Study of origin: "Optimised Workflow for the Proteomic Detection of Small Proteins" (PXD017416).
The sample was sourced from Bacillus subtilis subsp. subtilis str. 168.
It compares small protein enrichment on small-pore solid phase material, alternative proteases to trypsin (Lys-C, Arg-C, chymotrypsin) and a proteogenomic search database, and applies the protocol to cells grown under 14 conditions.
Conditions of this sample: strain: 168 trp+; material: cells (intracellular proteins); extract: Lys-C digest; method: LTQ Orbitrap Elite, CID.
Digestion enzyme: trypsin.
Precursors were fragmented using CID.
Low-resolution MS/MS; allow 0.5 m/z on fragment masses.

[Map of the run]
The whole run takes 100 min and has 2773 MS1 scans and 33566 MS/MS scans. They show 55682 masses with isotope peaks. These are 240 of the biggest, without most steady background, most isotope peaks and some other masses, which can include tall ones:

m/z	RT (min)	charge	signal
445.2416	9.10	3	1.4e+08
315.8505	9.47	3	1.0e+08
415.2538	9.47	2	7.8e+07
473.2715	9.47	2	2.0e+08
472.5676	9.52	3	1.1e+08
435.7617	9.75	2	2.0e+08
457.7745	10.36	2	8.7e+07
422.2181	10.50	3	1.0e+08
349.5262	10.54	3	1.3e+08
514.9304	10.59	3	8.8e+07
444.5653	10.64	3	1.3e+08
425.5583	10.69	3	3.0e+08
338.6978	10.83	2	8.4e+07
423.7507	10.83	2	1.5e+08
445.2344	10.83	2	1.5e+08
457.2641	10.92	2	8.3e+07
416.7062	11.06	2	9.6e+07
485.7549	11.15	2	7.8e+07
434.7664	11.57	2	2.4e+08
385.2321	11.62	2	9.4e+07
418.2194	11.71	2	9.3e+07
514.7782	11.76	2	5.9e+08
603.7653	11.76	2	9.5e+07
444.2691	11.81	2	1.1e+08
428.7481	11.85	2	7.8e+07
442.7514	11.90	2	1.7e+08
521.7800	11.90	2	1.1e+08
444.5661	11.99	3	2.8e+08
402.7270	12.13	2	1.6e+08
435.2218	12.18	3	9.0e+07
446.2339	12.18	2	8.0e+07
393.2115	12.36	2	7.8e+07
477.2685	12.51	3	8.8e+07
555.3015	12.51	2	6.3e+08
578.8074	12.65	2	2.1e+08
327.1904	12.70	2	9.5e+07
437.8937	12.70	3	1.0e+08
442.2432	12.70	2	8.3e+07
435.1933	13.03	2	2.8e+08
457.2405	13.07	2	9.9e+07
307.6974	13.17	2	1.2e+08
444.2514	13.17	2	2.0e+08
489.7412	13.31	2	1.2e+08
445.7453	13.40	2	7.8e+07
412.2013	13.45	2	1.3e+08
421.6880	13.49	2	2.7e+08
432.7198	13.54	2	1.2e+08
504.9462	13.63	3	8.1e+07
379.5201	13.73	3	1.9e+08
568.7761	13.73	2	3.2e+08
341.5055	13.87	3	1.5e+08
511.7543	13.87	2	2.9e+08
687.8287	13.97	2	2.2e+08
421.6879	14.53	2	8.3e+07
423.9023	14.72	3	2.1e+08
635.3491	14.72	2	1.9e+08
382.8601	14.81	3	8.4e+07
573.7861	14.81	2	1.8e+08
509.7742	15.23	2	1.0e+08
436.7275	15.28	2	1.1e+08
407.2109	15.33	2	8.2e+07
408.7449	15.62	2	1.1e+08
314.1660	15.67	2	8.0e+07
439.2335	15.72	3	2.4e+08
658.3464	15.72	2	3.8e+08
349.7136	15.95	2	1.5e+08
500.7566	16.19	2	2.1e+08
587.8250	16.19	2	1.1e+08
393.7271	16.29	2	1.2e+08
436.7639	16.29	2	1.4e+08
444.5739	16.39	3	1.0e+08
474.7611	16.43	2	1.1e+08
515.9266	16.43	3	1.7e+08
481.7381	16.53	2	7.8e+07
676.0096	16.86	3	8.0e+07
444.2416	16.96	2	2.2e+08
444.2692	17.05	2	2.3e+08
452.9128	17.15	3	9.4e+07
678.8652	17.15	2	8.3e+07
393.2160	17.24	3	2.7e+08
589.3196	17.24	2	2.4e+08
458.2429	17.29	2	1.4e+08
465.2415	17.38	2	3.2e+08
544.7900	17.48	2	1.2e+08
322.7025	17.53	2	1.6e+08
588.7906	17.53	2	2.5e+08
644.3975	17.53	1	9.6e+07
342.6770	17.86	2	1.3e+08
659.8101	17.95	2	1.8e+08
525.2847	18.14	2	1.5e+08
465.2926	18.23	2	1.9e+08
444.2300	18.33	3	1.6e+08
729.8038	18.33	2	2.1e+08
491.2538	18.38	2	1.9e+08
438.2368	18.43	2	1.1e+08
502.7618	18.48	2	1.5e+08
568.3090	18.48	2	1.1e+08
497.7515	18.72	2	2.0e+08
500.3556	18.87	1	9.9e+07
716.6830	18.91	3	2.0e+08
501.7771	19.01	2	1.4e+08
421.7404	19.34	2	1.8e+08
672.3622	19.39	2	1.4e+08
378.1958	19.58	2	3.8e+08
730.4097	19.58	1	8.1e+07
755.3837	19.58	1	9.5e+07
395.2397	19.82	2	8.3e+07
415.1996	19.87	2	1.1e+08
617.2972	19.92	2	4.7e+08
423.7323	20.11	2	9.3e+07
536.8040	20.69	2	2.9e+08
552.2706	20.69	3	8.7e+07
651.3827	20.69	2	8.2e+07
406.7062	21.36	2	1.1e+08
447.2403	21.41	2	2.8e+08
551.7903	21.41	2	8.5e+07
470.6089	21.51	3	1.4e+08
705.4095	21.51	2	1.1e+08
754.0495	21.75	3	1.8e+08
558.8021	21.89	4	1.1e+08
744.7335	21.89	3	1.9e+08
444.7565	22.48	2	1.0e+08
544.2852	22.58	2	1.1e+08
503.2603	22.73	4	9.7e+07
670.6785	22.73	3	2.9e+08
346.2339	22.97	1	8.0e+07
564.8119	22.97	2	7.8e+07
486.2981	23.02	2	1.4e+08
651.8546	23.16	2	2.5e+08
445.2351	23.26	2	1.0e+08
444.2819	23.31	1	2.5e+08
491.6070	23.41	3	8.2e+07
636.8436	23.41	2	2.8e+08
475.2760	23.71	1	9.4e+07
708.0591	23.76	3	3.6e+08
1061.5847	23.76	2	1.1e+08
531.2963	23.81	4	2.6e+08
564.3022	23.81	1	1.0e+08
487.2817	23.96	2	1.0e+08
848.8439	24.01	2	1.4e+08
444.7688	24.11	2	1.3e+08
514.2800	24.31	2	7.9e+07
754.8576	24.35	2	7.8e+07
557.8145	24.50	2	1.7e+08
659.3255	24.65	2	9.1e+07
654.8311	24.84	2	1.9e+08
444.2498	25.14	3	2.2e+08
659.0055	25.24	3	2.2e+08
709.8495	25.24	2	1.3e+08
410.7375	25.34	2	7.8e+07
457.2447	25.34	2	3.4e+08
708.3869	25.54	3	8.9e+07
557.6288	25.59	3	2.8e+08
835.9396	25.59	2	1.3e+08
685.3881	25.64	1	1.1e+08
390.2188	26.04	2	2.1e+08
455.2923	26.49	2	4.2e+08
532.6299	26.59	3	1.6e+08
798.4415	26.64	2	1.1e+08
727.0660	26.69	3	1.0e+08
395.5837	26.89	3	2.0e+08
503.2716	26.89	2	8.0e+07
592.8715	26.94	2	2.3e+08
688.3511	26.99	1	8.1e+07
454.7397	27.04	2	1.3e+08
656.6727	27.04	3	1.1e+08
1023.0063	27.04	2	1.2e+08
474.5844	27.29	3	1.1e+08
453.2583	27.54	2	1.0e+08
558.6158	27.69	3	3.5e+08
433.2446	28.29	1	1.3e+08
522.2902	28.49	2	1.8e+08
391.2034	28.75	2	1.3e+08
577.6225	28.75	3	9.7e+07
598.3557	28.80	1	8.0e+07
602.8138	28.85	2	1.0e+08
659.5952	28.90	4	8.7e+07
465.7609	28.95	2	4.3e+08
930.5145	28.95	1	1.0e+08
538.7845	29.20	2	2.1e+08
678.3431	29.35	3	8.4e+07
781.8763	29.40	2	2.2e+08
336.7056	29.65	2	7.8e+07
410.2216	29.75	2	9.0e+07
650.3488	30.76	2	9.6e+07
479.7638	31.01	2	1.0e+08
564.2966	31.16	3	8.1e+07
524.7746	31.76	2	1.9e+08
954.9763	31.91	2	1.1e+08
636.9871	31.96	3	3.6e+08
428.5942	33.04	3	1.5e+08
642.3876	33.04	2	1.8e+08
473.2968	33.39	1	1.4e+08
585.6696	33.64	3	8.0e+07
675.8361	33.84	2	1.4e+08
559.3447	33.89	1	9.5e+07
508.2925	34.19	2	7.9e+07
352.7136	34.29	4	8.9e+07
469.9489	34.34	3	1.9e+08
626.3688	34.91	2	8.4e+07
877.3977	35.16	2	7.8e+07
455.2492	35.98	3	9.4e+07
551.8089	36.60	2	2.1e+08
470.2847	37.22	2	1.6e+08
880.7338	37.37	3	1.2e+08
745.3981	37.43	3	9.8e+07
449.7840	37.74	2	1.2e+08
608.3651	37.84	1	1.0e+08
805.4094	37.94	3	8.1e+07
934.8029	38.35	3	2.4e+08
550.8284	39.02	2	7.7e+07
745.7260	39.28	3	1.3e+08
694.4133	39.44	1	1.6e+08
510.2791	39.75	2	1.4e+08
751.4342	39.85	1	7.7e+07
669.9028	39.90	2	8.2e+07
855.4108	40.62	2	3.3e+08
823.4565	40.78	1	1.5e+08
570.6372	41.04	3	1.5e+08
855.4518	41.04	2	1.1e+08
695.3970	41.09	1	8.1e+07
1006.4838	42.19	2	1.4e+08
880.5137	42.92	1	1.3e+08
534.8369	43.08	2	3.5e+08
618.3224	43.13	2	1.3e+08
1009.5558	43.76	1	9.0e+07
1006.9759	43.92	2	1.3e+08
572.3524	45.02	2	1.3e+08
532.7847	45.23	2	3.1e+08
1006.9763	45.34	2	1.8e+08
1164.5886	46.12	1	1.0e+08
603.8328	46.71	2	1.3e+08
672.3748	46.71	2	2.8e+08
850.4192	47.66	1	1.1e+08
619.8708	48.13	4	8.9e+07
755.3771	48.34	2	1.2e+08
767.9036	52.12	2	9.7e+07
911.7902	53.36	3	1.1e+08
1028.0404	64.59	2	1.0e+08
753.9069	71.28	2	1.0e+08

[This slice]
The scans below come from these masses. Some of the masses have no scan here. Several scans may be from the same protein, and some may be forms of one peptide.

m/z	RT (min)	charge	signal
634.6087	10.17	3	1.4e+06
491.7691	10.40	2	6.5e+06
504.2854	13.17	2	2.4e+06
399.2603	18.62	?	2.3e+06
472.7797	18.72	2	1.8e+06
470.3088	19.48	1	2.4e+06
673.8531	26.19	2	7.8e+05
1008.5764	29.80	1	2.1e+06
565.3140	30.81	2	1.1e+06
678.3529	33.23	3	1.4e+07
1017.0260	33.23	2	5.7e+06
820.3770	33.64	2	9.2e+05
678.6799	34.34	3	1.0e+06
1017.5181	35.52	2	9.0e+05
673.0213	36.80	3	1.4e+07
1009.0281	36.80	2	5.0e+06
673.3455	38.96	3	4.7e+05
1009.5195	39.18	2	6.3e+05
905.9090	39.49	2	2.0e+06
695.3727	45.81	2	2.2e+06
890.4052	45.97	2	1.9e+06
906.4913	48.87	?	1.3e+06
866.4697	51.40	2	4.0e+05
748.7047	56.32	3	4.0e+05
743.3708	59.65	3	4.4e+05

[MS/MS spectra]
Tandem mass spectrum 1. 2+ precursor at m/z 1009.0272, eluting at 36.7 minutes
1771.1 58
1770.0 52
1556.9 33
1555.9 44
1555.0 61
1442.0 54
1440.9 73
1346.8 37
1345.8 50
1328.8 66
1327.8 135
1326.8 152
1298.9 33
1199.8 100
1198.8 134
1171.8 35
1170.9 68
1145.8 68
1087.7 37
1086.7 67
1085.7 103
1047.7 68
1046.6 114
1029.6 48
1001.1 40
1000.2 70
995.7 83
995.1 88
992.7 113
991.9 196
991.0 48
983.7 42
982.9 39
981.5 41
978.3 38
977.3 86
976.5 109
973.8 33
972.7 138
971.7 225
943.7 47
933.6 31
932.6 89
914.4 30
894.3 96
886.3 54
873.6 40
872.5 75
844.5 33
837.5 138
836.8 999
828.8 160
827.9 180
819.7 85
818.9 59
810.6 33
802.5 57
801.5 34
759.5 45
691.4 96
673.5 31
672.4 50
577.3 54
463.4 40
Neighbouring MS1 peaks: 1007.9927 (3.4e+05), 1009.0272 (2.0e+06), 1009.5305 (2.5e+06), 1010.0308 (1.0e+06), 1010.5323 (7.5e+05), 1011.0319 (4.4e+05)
Peptide: MVDGIRSLVNLQNNSQTK
Probability: 0.99
Source protein: Uncharacterized protein YdjO (ydjO, O34759)
Peak assignments: 463.4 [y4] | 577.3 [y5] | 672.4 [b6] | 691.4 [y6] | 759.5 [b7] | 801.5 [y7-H2O] | 802.5 [y7-NH3] | 819.7 [y7] | 836.8 [y15²⁺] | 844.5 [a8] | 872.5 [b8] | 873.6 [b8 M+1] | 894.3 [y16²⁺] | 932.6 [y8] | 933.6 [y8 M+1] | 971.7 [b9] | 972.7 [b9 M+1] | 1000.2 [p-H2O²⁺] | 1029.6 [y9-NH3] | 1046.6 [y9] | 1047.7 [y9 M+1] | 1085.7 [b10] | 1086.7 [b10 M+1] | 1145.8 [y10] | 1170.9 [a11] | 1198.8 [b11] | 1199.8 [b11 M+1] | 1298.9 [a12] | 1326.8 [b12] | 1345.8 [y12] | 1346.8 [y12 M+1] | 1440.9 [b13] | 1442.0 [b13 M+1] | 1555.0 [b14] | 1555.9 [b14 M+1]

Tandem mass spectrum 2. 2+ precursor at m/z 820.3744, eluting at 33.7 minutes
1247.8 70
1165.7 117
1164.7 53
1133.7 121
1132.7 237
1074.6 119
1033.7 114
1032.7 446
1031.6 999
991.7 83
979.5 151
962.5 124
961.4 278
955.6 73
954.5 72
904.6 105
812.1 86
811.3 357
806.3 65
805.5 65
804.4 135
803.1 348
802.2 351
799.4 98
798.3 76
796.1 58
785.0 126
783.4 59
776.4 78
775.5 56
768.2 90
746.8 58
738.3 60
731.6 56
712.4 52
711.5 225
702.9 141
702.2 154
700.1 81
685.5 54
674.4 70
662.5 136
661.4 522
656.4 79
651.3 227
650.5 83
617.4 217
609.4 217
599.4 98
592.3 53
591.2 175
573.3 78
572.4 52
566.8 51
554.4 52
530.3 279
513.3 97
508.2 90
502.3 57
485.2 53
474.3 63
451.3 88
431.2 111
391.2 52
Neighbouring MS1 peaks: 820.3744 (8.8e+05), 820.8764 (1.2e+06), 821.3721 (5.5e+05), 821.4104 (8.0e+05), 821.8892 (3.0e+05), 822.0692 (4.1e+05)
Peptide: FASSDTPLC(+57.02)PLC(+57.02)GSK
Probability: 0.99
Source protein: Uncharacterized protein YdjO (ydjO, O34759)
Peak assignments: 451.3 [y4] | 508.2 [b5] | 566.8 [y10²⁺] | 591.2 [b6-H2O] | 609.4 [b6] | 661.4 [y6] | 662.5 [y6 M+1] | 711.5 [y13²⁺] | 746.8 [y14²⁺] | 811.3 [p-H2O²⁺] | 961.4 [b9-H2O] | 962.5 [b9-H2O M+1] | 979.5 [b9] | 1031.6 [y9] | 1032.7 [y9 M+1] | 1132.7 [y10] | 1133.7 [y10 M+1] | 1247.8 [y11]

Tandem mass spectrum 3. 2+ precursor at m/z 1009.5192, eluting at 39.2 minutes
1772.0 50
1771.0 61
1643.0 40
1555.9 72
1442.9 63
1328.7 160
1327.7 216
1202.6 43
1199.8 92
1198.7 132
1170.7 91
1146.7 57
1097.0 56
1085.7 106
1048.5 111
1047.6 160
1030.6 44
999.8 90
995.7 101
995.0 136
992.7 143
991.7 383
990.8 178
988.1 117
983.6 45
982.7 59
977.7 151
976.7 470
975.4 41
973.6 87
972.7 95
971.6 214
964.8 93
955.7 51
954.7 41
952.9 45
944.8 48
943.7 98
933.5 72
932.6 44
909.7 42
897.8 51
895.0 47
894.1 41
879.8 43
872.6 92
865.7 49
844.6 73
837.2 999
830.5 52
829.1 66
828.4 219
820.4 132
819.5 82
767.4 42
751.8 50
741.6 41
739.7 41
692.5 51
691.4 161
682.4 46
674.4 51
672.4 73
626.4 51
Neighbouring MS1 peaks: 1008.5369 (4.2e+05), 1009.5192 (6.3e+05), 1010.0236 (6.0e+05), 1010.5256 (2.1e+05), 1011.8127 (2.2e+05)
Relative to scan 1, the neutral mass is about 0.98 Da heavier. Shared peaks include that scan's b6, b8, b9, b10, b11, y6 and y15²⁺.
Peptide: MVDGIRSLVNLQ(+0.98)NNSQTK
Probability: 0.95
Source protein: Uncharacterized protein YdjO (ydjO, O34759)
Peak assignments: 672.4 [b6] | 674.4 [y6-NH3] | 691.4 [y6] | 692.5 [y6 M+1] | 820.4 [y7] | 837.2 [y15²⁺] | 844.6 [a8] | 872.6 [b8] | 933.5 [y8] | 954.7 [b9-NH3] | 971.6 [b9] | 972.7 [b9 M+1] | 1030.6 [y9-NH3] | 1047.6 [y9] | 1048.5 [y9 M+1] | 1085.7 [b10] | 1146.7 [y10] | 1170.7 [a11] | 1198.7 [b11] | 1199.8 [b11 M+1] | 1327.7 [b12] | 1328.7 [b12 M+1] | 1555.9 [b14] | 1643.0 [b15]

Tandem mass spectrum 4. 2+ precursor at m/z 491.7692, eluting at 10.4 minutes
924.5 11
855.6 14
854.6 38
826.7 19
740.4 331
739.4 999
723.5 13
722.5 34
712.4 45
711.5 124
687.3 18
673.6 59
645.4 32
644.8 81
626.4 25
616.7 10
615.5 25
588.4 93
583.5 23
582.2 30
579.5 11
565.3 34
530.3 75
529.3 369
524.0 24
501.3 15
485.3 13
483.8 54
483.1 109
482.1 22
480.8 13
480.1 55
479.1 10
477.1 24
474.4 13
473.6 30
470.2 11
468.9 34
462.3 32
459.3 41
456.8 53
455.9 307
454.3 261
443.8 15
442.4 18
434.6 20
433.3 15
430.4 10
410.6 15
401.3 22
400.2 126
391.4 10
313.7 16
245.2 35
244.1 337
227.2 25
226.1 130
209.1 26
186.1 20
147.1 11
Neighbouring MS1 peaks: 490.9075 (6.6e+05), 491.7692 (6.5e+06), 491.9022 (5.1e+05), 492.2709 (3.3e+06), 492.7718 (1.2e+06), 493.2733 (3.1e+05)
Peptide: RNQ(+0.98)EPLPK
Probability: 0.60
Close rivals: RN(+0.98)QEPLPK (0.35)
Source protein: Uncharacterized protein YdjO (ydjO, O34759)
Peak assignments, taking the likeliest candidate: 226.1 [y2-H2O] | 244.1 [y2] | 400.2 [b3] | 401.3 [b3 M+1] | 454.3 [y4] | 483.1 [p-H2O²⁺] | 529.3 [b4] | 530.3 [b4 M+1] | 565.3 [y5-H2O] | 626.4 [b5] | 711.5 [a6] | 722.5 [b6-NH3] | 723.5 [b6-NH3 M+1] | 739.4 [b6] | 740.4 [b6 M+1]

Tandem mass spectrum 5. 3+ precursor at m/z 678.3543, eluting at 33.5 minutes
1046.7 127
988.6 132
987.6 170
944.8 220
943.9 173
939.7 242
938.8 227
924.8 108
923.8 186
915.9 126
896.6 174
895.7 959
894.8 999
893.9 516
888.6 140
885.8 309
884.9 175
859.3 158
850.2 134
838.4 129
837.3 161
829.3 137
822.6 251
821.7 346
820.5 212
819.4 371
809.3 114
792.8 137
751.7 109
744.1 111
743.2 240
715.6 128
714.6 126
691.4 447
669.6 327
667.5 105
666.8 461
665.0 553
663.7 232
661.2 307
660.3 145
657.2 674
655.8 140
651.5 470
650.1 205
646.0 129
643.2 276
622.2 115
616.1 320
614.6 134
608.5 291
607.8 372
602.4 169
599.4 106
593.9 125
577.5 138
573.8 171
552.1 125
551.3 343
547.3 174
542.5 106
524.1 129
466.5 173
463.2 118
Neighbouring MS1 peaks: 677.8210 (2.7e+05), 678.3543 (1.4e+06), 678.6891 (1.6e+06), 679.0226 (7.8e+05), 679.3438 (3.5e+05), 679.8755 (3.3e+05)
Relative to scan 1, this peptide measures about 16.00 Da heavier. The peaks in common include scan 1's y4, y6 and y7. Moved by the same mass: that scan's b9 to 987.6.
Peptide: M(+15.99)VDGIRSLVNLQNNSQTK
Probability: 0.99
Source protein: Uncharacterized protein YdjO (ydjO, O34759)
Peak assignments: 463.2 [y4] | 524.1 [y9²⁺] | 551.3 [b10²⁺] | 607.8 [b11²⁺] | 691.4 [y6] | 751.7 [y13²⁺] | 819.4 [y7] | 820.5 [y7 M+1] | 829.3 [b15²⁺] | 893.9 [y16²⁺ or b16²⁺] | 943.9 [b17²⁺ or y17²⁺] | 987.6 [b9] | 988.6 [b9 M+1]

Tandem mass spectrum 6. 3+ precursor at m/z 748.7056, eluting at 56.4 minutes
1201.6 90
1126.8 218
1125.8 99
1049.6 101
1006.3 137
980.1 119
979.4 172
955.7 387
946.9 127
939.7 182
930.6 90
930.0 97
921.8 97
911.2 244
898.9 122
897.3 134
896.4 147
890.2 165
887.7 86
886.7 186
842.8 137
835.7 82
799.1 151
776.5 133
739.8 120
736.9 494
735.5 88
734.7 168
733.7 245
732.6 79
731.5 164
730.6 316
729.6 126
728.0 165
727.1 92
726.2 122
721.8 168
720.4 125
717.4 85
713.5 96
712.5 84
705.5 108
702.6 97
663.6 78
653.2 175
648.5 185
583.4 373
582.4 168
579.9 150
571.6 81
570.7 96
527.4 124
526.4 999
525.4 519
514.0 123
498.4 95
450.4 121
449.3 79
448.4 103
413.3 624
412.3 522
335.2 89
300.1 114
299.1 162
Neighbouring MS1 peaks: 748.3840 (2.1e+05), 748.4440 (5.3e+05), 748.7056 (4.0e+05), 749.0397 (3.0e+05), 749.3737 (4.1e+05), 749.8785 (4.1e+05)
Peptide: TTRM(+15.99)NYLFDFYQSLLTSK
Probability: 0.99
Source protein: UPF0122 protein YlxM (ylxM, P37104)
Peak assignments: 335.2 [y3] | 448.4 [y4] | 579.9 [b9²⁺] | 648.5 [y6] | 653.2 [b10²⁺] | 776.5 [y7] | 799.1 [b12²⁺] | 842.8 [b13²⁺] | 896.4 [b7] | 898.9 [b14²⁺] | 939.7 [y8] | 955.7 [b15²⁺] | 1006.3 [b16²⁺] | 1049.6 [b17²⁺] | 1201.6 [y10]

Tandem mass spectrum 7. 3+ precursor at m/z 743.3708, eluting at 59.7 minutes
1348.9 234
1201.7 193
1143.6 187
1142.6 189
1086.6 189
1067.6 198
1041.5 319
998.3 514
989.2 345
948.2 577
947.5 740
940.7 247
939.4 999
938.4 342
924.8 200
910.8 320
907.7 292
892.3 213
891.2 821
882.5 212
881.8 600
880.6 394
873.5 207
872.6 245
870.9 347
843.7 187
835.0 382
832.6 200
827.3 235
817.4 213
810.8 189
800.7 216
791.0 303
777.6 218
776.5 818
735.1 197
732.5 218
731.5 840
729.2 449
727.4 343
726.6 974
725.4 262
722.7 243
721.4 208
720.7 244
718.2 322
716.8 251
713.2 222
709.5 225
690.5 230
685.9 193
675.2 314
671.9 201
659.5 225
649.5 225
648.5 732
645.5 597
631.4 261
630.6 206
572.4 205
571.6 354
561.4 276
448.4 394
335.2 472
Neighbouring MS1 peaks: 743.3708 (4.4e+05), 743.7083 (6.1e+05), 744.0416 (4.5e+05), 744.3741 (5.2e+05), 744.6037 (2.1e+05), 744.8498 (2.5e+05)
Compared with scan 6, this peptide measures about 16.00 Da lighter. Recurring here: that scan's y3, y4, y6, y7, y8 and y10. Moved by the same mass, divided by the ion's charge: scan 6's b7 to 880.6, b9²⁺ to 571.6, b10²⁺ to 645.5, b12²⁺ to 791.0, b14²⁺ to 891.2.
Peptide: TTRMNYLFDFYQSLLTSK
Probability: 0.99
Source protein: UPF0122 protein YlxM (ylxM, P37104)
Peak assignments: 335.2 [y3] | 448.4 [y4] | 561.4 [y5] | 571.6 [b9²⁺] | 631.4 [y6-NH3] | 645.5 [b10²⁺] | 648.5 [y6] | 649.5 [y6 M+1] | 675.2 [y11²⁺] | 722.7 [y12-H2O²⁺] | 731.5 [y12²⁺] | 776.5 [y7] | 777.6 [y7 M+1] | 791.0 [b12²⁺] | 880.6 [b7] | 891.2 [b14²⁺] | 939.4 [y8] | 947.5 [b15²⁺] | 989.2 [b16-H2O²⁺] | 998.3 [b16²⁺] | 1041.5 [b17²⁺] | 1086.6 [y9] | 1142.6 [b9] | 1201.7 [y10]

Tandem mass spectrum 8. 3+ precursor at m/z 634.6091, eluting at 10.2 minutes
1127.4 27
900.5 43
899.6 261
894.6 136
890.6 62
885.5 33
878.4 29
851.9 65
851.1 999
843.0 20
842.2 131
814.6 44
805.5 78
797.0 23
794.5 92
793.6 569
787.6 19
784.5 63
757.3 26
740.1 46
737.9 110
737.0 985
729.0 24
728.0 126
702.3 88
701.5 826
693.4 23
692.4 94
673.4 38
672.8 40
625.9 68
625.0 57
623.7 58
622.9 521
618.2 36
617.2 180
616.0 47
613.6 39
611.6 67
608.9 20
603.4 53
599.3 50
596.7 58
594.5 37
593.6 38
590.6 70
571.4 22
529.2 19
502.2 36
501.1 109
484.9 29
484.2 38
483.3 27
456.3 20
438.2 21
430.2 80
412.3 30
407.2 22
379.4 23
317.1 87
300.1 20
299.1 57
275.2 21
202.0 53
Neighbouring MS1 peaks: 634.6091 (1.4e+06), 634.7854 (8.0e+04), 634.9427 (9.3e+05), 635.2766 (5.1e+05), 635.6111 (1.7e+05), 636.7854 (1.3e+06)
Peptide: NSDLAGTQNEDDHDDKK
Probability: 0.99
Source protein: Polyketide synthase PksN (pksN, O31782)
Peak assignments: 202.0 [b2] | 275.2 [y2] | 299.1 [b3-H2O] | 317.1 [b3] | 430.2 [b4] | 483.3 [b5-H2O] | 484.2 [b5-NH3] | 501.1 [b5 or y8²⁺] | 672.8 [y11²⁺] | 692.4 [y12-H2O²⁺] | 701.5 [y12²⁺] | 728.0 [y13-H2O²⁺] | 737.0 [y13²⁺] | 757.3 [y6] | 787.6 [b8] | 793.6 [y14²⁺] | 842.2 [y15-H2O²⁺ or y15-NH3²⁺] | 851.1 [y15²⁺] | 878.4 [b16²⁺] | 894.6 [y16²⁺] | 1127.4 [b11-H2O]

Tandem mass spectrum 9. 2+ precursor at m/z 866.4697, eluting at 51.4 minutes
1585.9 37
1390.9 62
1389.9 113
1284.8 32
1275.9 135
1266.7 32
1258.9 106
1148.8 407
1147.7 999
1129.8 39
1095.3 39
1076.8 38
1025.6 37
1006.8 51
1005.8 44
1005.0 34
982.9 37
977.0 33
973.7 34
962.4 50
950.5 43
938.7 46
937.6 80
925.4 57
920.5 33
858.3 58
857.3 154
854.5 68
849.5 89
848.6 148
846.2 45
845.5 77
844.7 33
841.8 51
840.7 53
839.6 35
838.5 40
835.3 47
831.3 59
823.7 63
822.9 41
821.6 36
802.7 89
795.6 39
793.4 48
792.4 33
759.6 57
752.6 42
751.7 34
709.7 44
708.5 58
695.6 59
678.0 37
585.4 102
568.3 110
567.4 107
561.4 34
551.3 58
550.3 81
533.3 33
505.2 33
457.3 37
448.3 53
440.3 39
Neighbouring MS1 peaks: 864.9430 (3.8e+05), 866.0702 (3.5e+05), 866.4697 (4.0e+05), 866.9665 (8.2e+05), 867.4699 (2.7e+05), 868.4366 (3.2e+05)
Peptide: AGTLNQPINDFLSLTK
Probability: 0.99
Source protein: Uncharacterized protein YvzA (yvzA, O32265)
Peak assignments: 440.3 [b5-NH3] | 448.3 [y4] | 457.3 [b5] | 561.4 [y5] | 567.4 [b6-H2O] | 568.3 [b6-NH3] | 585.4 [b6] | 695.6 [y12²⁺] | 708.5 [y6] | 795.6 [b8] | 802.7 [y14²⁺] | 823.7 [y7] | 831.3 [y15²⁺] | 857.3 [p-H2O²⁺] | 937.6 [y8] | 938.7 [y8 M+1] | 1129.8 [y10-H2O] | 1147.7 [y10] | 1148.8 [y10 M+1] | 1258.9 [y11-NH3] | 1266.7 [b12-H2O] | 1275.9 [y11] | 1284.8 [b12] | 1389.9 [y12] | 1390.9 [y12 M+1] | 1585.9 [b15]

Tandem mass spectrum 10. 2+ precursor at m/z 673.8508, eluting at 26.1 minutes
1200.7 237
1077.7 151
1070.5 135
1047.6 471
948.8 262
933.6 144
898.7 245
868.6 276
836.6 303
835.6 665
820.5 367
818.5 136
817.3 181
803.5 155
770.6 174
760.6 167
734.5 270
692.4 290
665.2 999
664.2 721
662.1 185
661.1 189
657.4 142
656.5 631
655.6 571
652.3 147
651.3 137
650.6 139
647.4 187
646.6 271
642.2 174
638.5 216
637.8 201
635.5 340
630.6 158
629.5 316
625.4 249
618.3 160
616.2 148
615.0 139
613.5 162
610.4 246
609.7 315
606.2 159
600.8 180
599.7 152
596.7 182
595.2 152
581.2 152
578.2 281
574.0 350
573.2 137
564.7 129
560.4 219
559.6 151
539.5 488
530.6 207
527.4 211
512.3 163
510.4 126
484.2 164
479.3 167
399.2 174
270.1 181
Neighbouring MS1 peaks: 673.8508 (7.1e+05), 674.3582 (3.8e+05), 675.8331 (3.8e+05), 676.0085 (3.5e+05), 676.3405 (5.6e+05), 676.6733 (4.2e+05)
Peptide: SLVNLQNNSQ(+0.98)TK
Probability: 0.40
Close rivals: SLVNLQNN(+0.98)SQTK (0.40); SLVNLQN(+0.98)NSQTK (0.10)
Source protein: Uncharacterized protein YdjO (ydjO, O34759)
Peak assignments, taking the likeliest candidate: 510.4 [b5-NH3] | 527.4 [b5] | 560.4 [y5-H2O] | 574.0 [y10²⁺] | 578.2 [y5] | 638.5 [b6-NH3] | 655.6 [b6] | 665.2 [p-H2O²⁺] | 692.4 [y6] | 803.5 [y7-NH3] | 820.5 [y7] | 933.6 [y8] | 1047.6 [y9] | 1200.7 [b11]

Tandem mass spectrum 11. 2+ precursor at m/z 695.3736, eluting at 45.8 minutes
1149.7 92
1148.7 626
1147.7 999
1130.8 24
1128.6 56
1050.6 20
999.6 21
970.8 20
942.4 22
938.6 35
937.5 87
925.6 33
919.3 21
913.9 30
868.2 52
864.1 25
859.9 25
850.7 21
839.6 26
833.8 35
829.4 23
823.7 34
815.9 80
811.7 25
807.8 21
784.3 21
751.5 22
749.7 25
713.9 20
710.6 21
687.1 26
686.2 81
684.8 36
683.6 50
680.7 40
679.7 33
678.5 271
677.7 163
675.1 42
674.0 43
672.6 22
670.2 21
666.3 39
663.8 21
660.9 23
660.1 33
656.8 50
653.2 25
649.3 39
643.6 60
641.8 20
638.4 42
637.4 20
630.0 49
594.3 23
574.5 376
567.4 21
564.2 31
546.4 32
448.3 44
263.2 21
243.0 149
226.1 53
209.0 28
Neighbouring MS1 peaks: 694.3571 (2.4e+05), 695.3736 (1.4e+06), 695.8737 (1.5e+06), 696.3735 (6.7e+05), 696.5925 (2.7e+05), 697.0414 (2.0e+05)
Relative to scan 9, this peptide measures about 342.19 Da lighter. Shared peaks include scan 9's y4, y8 and y10. Moved by the same mass: that scan's b6 to 243.0 (b2 here), b12 to 942.4 (b8 here).
Peptide: NQPINDFLSLTK
Probability: 0.99
Source protein: Uncharacterized protein YvzA (yvzA, O32265)
Peak assignments: 226.1 [b2-NH3] | 243.0 [b2] | 448.3 [y4] | 567.4 [b5] | 574.5 [y10²⁺] | 686.2 [p-H2O²⁺] | 829.4 [b7] | 937.5 [y8] | 938.6 [y8 M+1] | 942.4 [b8] | 1050.6 [y9] | 1147.7 [y10] | 1148.7 [y10 M+1]

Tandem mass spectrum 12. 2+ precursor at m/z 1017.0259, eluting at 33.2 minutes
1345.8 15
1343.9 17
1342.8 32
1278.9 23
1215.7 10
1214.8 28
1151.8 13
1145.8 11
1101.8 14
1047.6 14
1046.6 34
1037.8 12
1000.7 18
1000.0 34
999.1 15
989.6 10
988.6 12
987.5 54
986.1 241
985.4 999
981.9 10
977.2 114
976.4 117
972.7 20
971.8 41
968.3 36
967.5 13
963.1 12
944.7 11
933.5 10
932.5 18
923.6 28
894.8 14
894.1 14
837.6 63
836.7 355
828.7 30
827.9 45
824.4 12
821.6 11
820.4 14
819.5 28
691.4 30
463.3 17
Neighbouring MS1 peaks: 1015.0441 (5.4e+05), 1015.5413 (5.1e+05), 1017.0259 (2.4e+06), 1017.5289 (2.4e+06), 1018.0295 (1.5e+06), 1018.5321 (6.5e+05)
Same neutral mass as scan 5, at another charge and at about the same time. Shared peaks include scan 5's b9, y6 and y7.
Peptide: M(+15.99)VDGIRSLVNLQNNSQTK
Probability: 0.99
Source protein: Uncharacterized protein YdjO (ydjO, O34759)
Peak assignments: 691.4 [y6] | 819.5 [y7] | 820.4 [y7 M+1] | 836.7 [y15²⁺] | 932.5 [y8] | 933.5 [y8 M+1] | 987.5 [b9] | 988.6 [b9 M+1] | 1046.6 [y9] | 1047.6 [y9 M+1] | 1214.8 [b11] | 1215.7 [b11 M+1] | 1342.8 [b12] | 1343.9 [b12 M+1]

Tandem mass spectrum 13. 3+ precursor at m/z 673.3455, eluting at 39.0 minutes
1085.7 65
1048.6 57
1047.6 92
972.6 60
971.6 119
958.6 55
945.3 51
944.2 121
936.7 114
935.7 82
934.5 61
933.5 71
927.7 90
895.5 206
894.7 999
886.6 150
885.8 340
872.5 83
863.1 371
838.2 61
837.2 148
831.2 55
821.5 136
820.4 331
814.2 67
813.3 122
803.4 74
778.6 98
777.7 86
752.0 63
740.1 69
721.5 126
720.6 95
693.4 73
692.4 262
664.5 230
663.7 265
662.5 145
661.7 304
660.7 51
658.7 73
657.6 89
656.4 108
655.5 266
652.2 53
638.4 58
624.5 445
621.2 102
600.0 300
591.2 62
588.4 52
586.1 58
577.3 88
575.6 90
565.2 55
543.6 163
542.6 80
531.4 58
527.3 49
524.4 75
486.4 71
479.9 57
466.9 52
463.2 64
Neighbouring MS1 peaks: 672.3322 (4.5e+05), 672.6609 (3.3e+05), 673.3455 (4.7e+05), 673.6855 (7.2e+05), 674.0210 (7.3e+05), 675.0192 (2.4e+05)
Same neutral mass as scan 3, at another charge and at about the same time. A modification may sit on another residue here, which would move the fragments between the two sites. The peaks in common include scan 3's b8, b9, b10, y7, y8, y9 and y15²⁺.
Peptide: MVDGIRSLVNLQN(+0.98)NSQTK
Probability: 0.75
Close rivals: MVDGIRSLVNLQNN(+0.98)SQTK (0.10)
Source protein: Uncharacterized protein YdjO (ydjO, O34759)
Peak assignments, taking the likeliest candidate: 463.2 [y4] | 486.4 [b9²⁺] | 524.4 [y9²⁺] | 543.6 [b10²⁺] | 577.3 [y5] | 600.0 [b11²⁺] | 692.4 [y6] | 693.4 [y6 M+1] | 721.5 [b13²⁺] | 752.0 [y13²⁺] | 778.6 [b14²⁺] | 803.4 [y7-NH3] | 820.4 [y7] | 821.5 [y7 M+1] | 837.2 [y15²⁺] | 872.5 [b8] | 894.7 [y16²⁺] | 927.7 [b17-H2O²⁺] | 933.5 [y8] | 936.7 [b17²⁺] | 944.2 [y17²⁺] | 971.6 [b9] | 972.6 [b9 M+1] | 1047.6 [y9] | 1048.6 [y9 M+1] | 1085.7 [b10]

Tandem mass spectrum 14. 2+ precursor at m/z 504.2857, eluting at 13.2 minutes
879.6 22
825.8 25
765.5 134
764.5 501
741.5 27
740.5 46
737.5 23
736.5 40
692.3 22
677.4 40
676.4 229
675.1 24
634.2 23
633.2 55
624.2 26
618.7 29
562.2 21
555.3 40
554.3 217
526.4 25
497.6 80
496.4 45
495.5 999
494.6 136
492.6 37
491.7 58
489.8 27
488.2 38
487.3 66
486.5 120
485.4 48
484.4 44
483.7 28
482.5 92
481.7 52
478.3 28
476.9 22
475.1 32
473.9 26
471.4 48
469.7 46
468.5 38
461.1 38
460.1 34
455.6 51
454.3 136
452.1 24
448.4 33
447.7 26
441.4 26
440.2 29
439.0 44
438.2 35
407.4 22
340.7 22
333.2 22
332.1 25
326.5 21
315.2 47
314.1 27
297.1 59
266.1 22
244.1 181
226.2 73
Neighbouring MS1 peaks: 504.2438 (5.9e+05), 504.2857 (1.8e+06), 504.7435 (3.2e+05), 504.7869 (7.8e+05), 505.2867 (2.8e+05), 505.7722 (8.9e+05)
Peptide: (+26.02)-RNQEPLPK
Probability: 0.70
Source protein: Uncharacterized protein YdjO (ydjO, O34759), if the peptide is right
Peak assignments: 226.2 [y2-H2O] | 244.1 [y2] | 297.1 [b2] | 454.3 [y4] | 495.5 [p-H2O²⁺] | 554.3 [b4] | 555.3 [b4 M+1] | 764.5 [b6] | 765.5 [b6 M+1]

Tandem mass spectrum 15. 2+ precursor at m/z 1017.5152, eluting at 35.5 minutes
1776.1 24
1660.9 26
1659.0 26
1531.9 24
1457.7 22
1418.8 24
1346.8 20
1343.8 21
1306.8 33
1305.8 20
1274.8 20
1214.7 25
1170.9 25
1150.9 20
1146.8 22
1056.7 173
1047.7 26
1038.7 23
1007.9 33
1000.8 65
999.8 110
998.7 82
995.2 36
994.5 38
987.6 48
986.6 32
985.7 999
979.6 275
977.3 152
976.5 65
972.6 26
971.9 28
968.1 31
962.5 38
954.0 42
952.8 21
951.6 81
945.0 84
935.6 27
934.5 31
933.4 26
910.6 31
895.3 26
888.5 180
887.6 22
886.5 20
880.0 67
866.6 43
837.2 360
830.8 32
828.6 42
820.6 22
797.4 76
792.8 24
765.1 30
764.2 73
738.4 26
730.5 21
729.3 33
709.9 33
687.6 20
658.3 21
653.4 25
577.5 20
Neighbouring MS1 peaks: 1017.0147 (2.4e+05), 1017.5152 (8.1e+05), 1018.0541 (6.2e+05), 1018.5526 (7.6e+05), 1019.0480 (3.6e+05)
Against scan 12, the neutral mass is about 0.98 Da heavier. Shared peaks include that scan's b9, b11 and y15²⁺.
Peptide: M(+15.99)VDGIRSLVNLQ(+0.98)NNSQTK
Probability: 0.75
Close rivals: M(+15.99)VDGIRSLVNLQN(+0.98)NSQTK (0.25)
Source protein: Uncharacterized protein YdjO (ydjO, O34759)
Peak assignments, taking the likeliest candidate: 577.5 [y5] | 837.2 [y15²⁺] | 888.5 [b8] | 933.4 [y8] | 987.6 [b9] | 1047.7 [y9] | 1146.8 [y10] | 1214.7 [b11] | 1343.8 [b12] | 1346.8 [y12] | 1457.7 [b13] | 1659.0 [b15]

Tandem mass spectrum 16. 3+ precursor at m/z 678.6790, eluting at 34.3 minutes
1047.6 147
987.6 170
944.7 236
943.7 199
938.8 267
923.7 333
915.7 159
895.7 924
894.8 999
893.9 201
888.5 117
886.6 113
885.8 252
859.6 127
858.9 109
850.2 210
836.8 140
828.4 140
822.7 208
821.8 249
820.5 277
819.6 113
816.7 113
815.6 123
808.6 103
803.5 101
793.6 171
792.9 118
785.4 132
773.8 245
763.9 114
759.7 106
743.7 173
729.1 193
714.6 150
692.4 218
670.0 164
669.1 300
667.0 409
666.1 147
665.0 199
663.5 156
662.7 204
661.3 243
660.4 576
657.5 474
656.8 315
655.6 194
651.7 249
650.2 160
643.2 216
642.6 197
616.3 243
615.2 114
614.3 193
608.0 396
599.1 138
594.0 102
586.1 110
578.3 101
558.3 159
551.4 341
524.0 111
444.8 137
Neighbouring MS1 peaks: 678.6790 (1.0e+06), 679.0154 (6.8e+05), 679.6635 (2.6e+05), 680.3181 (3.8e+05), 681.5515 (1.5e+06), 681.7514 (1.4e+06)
Relative to scan 5, this peptide measures about 0.97 Da heavier. Shared peaks include scan 5's b9, b10²⁺ and b11²⁺.
Peptide: M(+15.99)VDGIRSLVNLQNNSQ(+0.98)TK
Probability: 0.60
Close rivals: M(+15.99)VDGIRSLVNLQNN(+0.98)SQTK (0.30)
Source protein: Uncharacterized protein YdjO (ydjO, O34759)
Peak assignments, taking the likeliest candidate: 444.8 [b8²⁺] | 551.4 [b10²⁺] | 578.3 [y5] | 608.0 [b11²⁺] | 692.4 [y6] | 729.1 [b13²⁺] | 808.6 [y14²⁺] | 820.5 [y7] | 888.5 [b8] | 893.9 [b16²⁺] | 894.8 [y16²⁺] | 987.6 [b9] | 1047.6 [y9]

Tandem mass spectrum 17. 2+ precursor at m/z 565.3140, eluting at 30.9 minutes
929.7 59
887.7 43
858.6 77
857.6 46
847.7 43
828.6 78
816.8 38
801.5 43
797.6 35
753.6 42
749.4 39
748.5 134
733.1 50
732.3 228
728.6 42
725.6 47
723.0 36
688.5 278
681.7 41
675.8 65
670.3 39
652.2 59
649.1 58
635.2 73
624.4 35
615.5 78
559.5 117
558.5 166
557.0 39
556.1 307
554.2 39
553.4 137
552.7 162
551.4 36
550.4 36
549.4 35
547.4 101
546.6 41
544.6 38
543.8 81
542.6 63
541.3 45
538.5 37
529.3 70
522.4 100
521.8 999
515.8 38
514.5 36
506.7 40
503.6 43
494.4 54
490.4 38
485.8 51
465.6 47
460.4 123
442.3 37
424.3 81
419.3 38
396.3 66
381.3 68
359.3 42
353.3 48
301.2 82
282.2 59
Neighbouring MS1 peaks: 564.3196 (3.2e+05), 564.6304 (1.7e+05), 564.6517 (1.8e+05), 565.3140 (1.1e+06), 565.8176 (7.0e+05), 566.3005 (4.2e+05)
Peptide: unidentified

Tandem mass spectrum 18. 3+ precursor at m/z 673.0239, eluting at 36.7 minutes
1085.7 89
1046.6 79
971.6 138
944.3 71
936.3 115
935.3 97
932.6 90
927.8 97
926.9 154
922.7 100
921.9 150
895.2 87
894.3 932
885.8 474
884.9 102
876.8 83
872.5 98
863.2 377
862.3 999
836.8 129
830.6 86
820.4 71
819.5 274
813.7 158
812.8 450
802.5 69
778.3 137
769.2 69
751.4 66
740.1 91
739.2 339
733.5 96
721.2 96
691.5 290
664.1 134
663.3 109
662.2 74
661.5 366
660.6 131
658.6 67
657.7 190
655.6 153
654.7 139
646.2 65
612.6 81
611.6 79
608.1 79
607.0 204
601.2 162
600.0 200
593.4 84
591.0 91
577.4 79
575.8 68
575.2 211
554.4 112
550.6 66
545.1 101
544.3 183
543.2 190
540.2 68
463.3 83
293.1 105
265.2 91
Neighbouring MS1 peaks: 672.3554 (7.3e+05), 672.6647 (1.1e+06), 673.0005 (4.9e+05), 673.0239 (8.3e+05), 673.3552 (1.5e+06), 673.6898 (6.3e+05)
Same neutral mass as scan 1, in a different charge state and at about the same time. Shared peaks include that scan's y4, y5, y6, y7, y8, y9, y15²⁺ and y16²⁺.
Peptide: MVDGIRSLVNLQNNSQTK
Probability: 0.99
Source protein: Uncharacterized protein YdjO (ydjO, O34759)
Peak assignments: 463.3 [y4] | 577.4 [y5] | 600.0 [b11²⁺] | 664.1 [b12²⁺] | 691.5 [y6] | 721.2 [b13²⁺] | 751.4 [y13²⁺] | 769.2 [b14-H2O²⁺] | 778.3 [b14²⁺] | 802.5 [y7-NH3] | 812.8 [b15-H2O²⁺] | 819.5 [y7] | 820.4 [y7 M+1] | 836.8 [y15²⁺] | 872.5 [b8] | 885.8 [b16²⁺] | 894.3 [y16²⁺] | 932.6 [y8] | 936.3 [b17²⁺] | 971.6 [b9] | 1046.6 [y9] | 1085.7 [b10]

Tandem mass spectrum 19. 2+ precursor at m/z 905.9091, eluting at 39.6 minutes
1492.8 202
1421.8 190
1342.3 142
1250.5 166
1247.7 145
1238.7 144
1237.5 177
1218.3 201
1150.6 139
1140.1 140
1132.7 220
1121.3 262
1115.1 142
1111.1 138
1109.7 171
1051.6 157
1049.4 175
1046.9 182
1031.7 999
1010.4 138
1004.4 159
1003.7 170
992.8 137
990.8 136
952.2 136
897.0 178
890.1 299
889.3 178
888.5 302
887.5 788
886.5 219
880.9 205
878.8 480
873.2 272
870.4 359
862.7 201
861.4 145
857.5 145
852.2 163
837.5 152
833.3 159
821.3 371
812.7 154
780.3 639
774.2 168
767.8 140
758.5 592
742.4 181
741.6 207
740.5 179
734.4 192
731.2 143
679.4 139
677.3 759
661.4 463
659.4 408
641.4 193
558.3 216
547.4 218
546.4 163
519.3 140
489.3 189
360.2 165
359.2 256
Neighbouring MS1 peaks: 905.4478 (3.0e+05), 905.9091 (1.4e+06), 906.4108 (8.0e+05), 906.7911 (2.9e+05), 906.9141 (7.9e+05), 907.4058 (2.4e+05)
Peptide: (+57.02)-NFASSDTPLC(+57.02)PLC(+57.02)GSK
Probability: 0.35
Source protein: Uncharacterized protein YdjO (ydjO, O34759), if the peptide is right
Peak assignments: 546.4 [b5-H2O or y5-H2O] | 547.4 [b5-NH3 or y5-NH3] | 661.4 [y6] | 679.4 [b6] | 780.3 [b7] | 821.3 [y7] | 897.0 [p-H2O²⁺] | 1031.7 [y9] | 1132.7 [y10] | 1150.6 [b10] | 1247.7 [y11 or b11] | 1421.8 [y13] | 1492.8 [y14]

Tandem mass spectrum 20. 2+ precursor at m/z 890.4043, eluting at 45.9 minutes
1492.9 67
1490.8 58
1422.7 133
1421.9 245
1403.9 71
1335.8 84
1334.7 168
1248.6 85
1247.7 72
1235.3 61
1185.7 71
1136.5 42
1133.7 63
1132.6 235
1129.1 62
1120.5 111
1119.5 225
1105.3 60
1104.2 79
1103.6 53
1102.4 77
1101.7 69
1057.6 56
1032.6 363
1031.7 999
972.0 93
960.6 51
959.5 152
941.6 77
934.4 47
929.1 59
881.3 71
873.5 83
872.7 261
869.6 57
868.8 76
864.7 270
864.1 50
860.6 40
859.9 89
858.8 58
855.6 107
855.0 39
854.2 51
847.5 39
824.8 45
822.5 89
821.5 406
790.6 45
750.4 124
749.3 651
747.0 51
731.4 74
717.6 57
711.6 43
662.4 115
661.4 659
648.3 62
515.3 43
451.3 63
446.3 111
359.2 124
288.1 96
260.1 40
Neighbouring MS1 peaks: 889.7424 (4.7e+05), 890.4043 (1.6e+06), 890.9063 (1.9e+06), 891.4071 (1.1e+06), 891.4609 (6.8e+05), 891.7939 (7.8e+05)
Compared with scan 2, the neutral mass is about 140.06 Da heavier. The peaks in common include scan 2's y4, y6, y9, y10, y11, y13²⁺ and y14²⁺. Shifted by that mass: scan 2's b5 to 648.3 (b6 here), b6 to 749.3 (b7 here), b9 to 1119.5 (b10 here).
Peptide: (+26.02)-NFASSDTPLC(+57.02)PLC(+57.02)GSK
Probability: 0.85
Source protein: Uncharacterized protein YdjO (ydjO, O34759)
Peak assignments: 260.1 [a2] | 288.1 [b2] | 359.2 [b3] | 446.3 [b4] | 451.3 [y4] | 515.3 [b5-H2O] | 648.3 [b6] | 661.4 [y6] | 662.4 [y6 M+1] | 711.6 [y13²⁺] | 731.4 [b7-H2O] | 747.0 [y14²⁺] | 749.3 [b7] | 750.4 [b7 M+1] | 821.5 [y7] | 822.5 [y7 M+1] | 941.6 [b9-H2O] | 959.5 [b9] | 960.6 [b9 M+1] | 1031.7 [y9] | 1032.6 [y9 M+1] | 1101.7 [b10-H2O] | 1102.4 [b10-NH3] | 1103.6 [b10-NH3 M+1] | 1119.5 [b10] | 1120.5 [b10 M+1] | 1132.6 [y10] | 1133.7 [y10 M+1] | 1247.7 [y11] | 1334.7 [y12] | 1335.8 [y12 M+1] | 1421.9 [y13] | 1422.7 [y13 M+1] | 1492.9 [y14]

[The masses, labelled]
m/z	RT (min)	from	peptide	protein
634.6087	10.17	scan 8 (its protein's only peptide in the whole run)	NSDLAGTQNEDDHDDKK	pksN (rests on one peptide)
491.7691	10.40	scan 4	RNQ(+0.98)EPLPK (site uncertain)	ydjO
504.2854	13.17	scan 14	(+26.02)-RNQEPLPK (uncertain)	ydjO, if the peptide is right
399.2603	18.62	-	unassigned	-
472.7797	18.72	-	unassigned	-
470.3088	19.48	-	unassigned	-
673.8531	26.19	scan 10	SLVNLQNNSQ(+0.98)TK (site uncertain)	ydjO
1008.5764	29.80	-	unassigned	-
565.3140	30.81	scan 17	unassigned	-
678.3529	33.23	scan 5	M(+15.99)VDGIRSLVNLQNNSQTK	ydjO
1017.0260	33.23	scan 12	M(+15.99)VDGIRSLVNLQNNSQTK	ydjO
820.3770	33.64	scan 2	FASSDTPLC(+57.02)PLC(+57.02)GSK	ydjO
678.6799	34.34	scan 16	M(+15.99)VDGIRSLVNLQNNSQ(+0.98)TK (site uncertain)	ydjO
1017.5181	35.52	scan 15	M(+15.99)VDGIRSLVNLQ(+0.98)NNSQTK (site uncertain)	ydjO
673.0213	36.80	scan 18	MVDGIRSLVNLQNNSQTK	ydjO
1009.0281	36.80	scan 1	MVDGIRSLVNLQNNSQTK	ydjO
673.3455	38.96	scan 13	MVDGIRSLVNLQN(+0.98)NSQTK (site uncertain)	ydjO
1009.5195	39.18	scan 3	MVDGIRSLVNLQ(+0.98)NNSQTK	ydjO
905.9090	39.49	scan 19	(+57.02)-NFASSDTPLC(+57.02)PLC(+57.02)GSK (only a guess)	ydjO, if the peptide is right
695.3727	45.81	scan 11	NQPINDFLSLTK	yvzA
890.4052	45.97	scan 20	(+26.02)-NFASSDTPLC(+57.02)PLC(+57.02)GSK	ydjO
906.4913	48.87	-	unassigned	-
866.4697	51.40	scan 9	AGTLNQPINDFLSLTK	yvzA
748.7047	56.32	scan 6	TTRM(+15.99)NYLFDFYQSLLTSK	ylxM
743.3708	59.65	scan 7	TTRMNYLFDFYQSLLTSK	ylxM

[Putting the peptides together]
- Scans 1, 2, 3, 4, 5, 10, 12, 13, 15, 16, 18 and 20: 5 peptides of Uncharacterized protein YdjO (ydjO, O34759). These scans cover residues 7-14 and 34-67 of its 69 residues. Scans 14 and 19 may belong here too.
- Scans 9 and 11: 2 peptides of Uncharacterized protein YvzA (yvzA, O32265). These scans cover residues 29-44 of its 119 residues.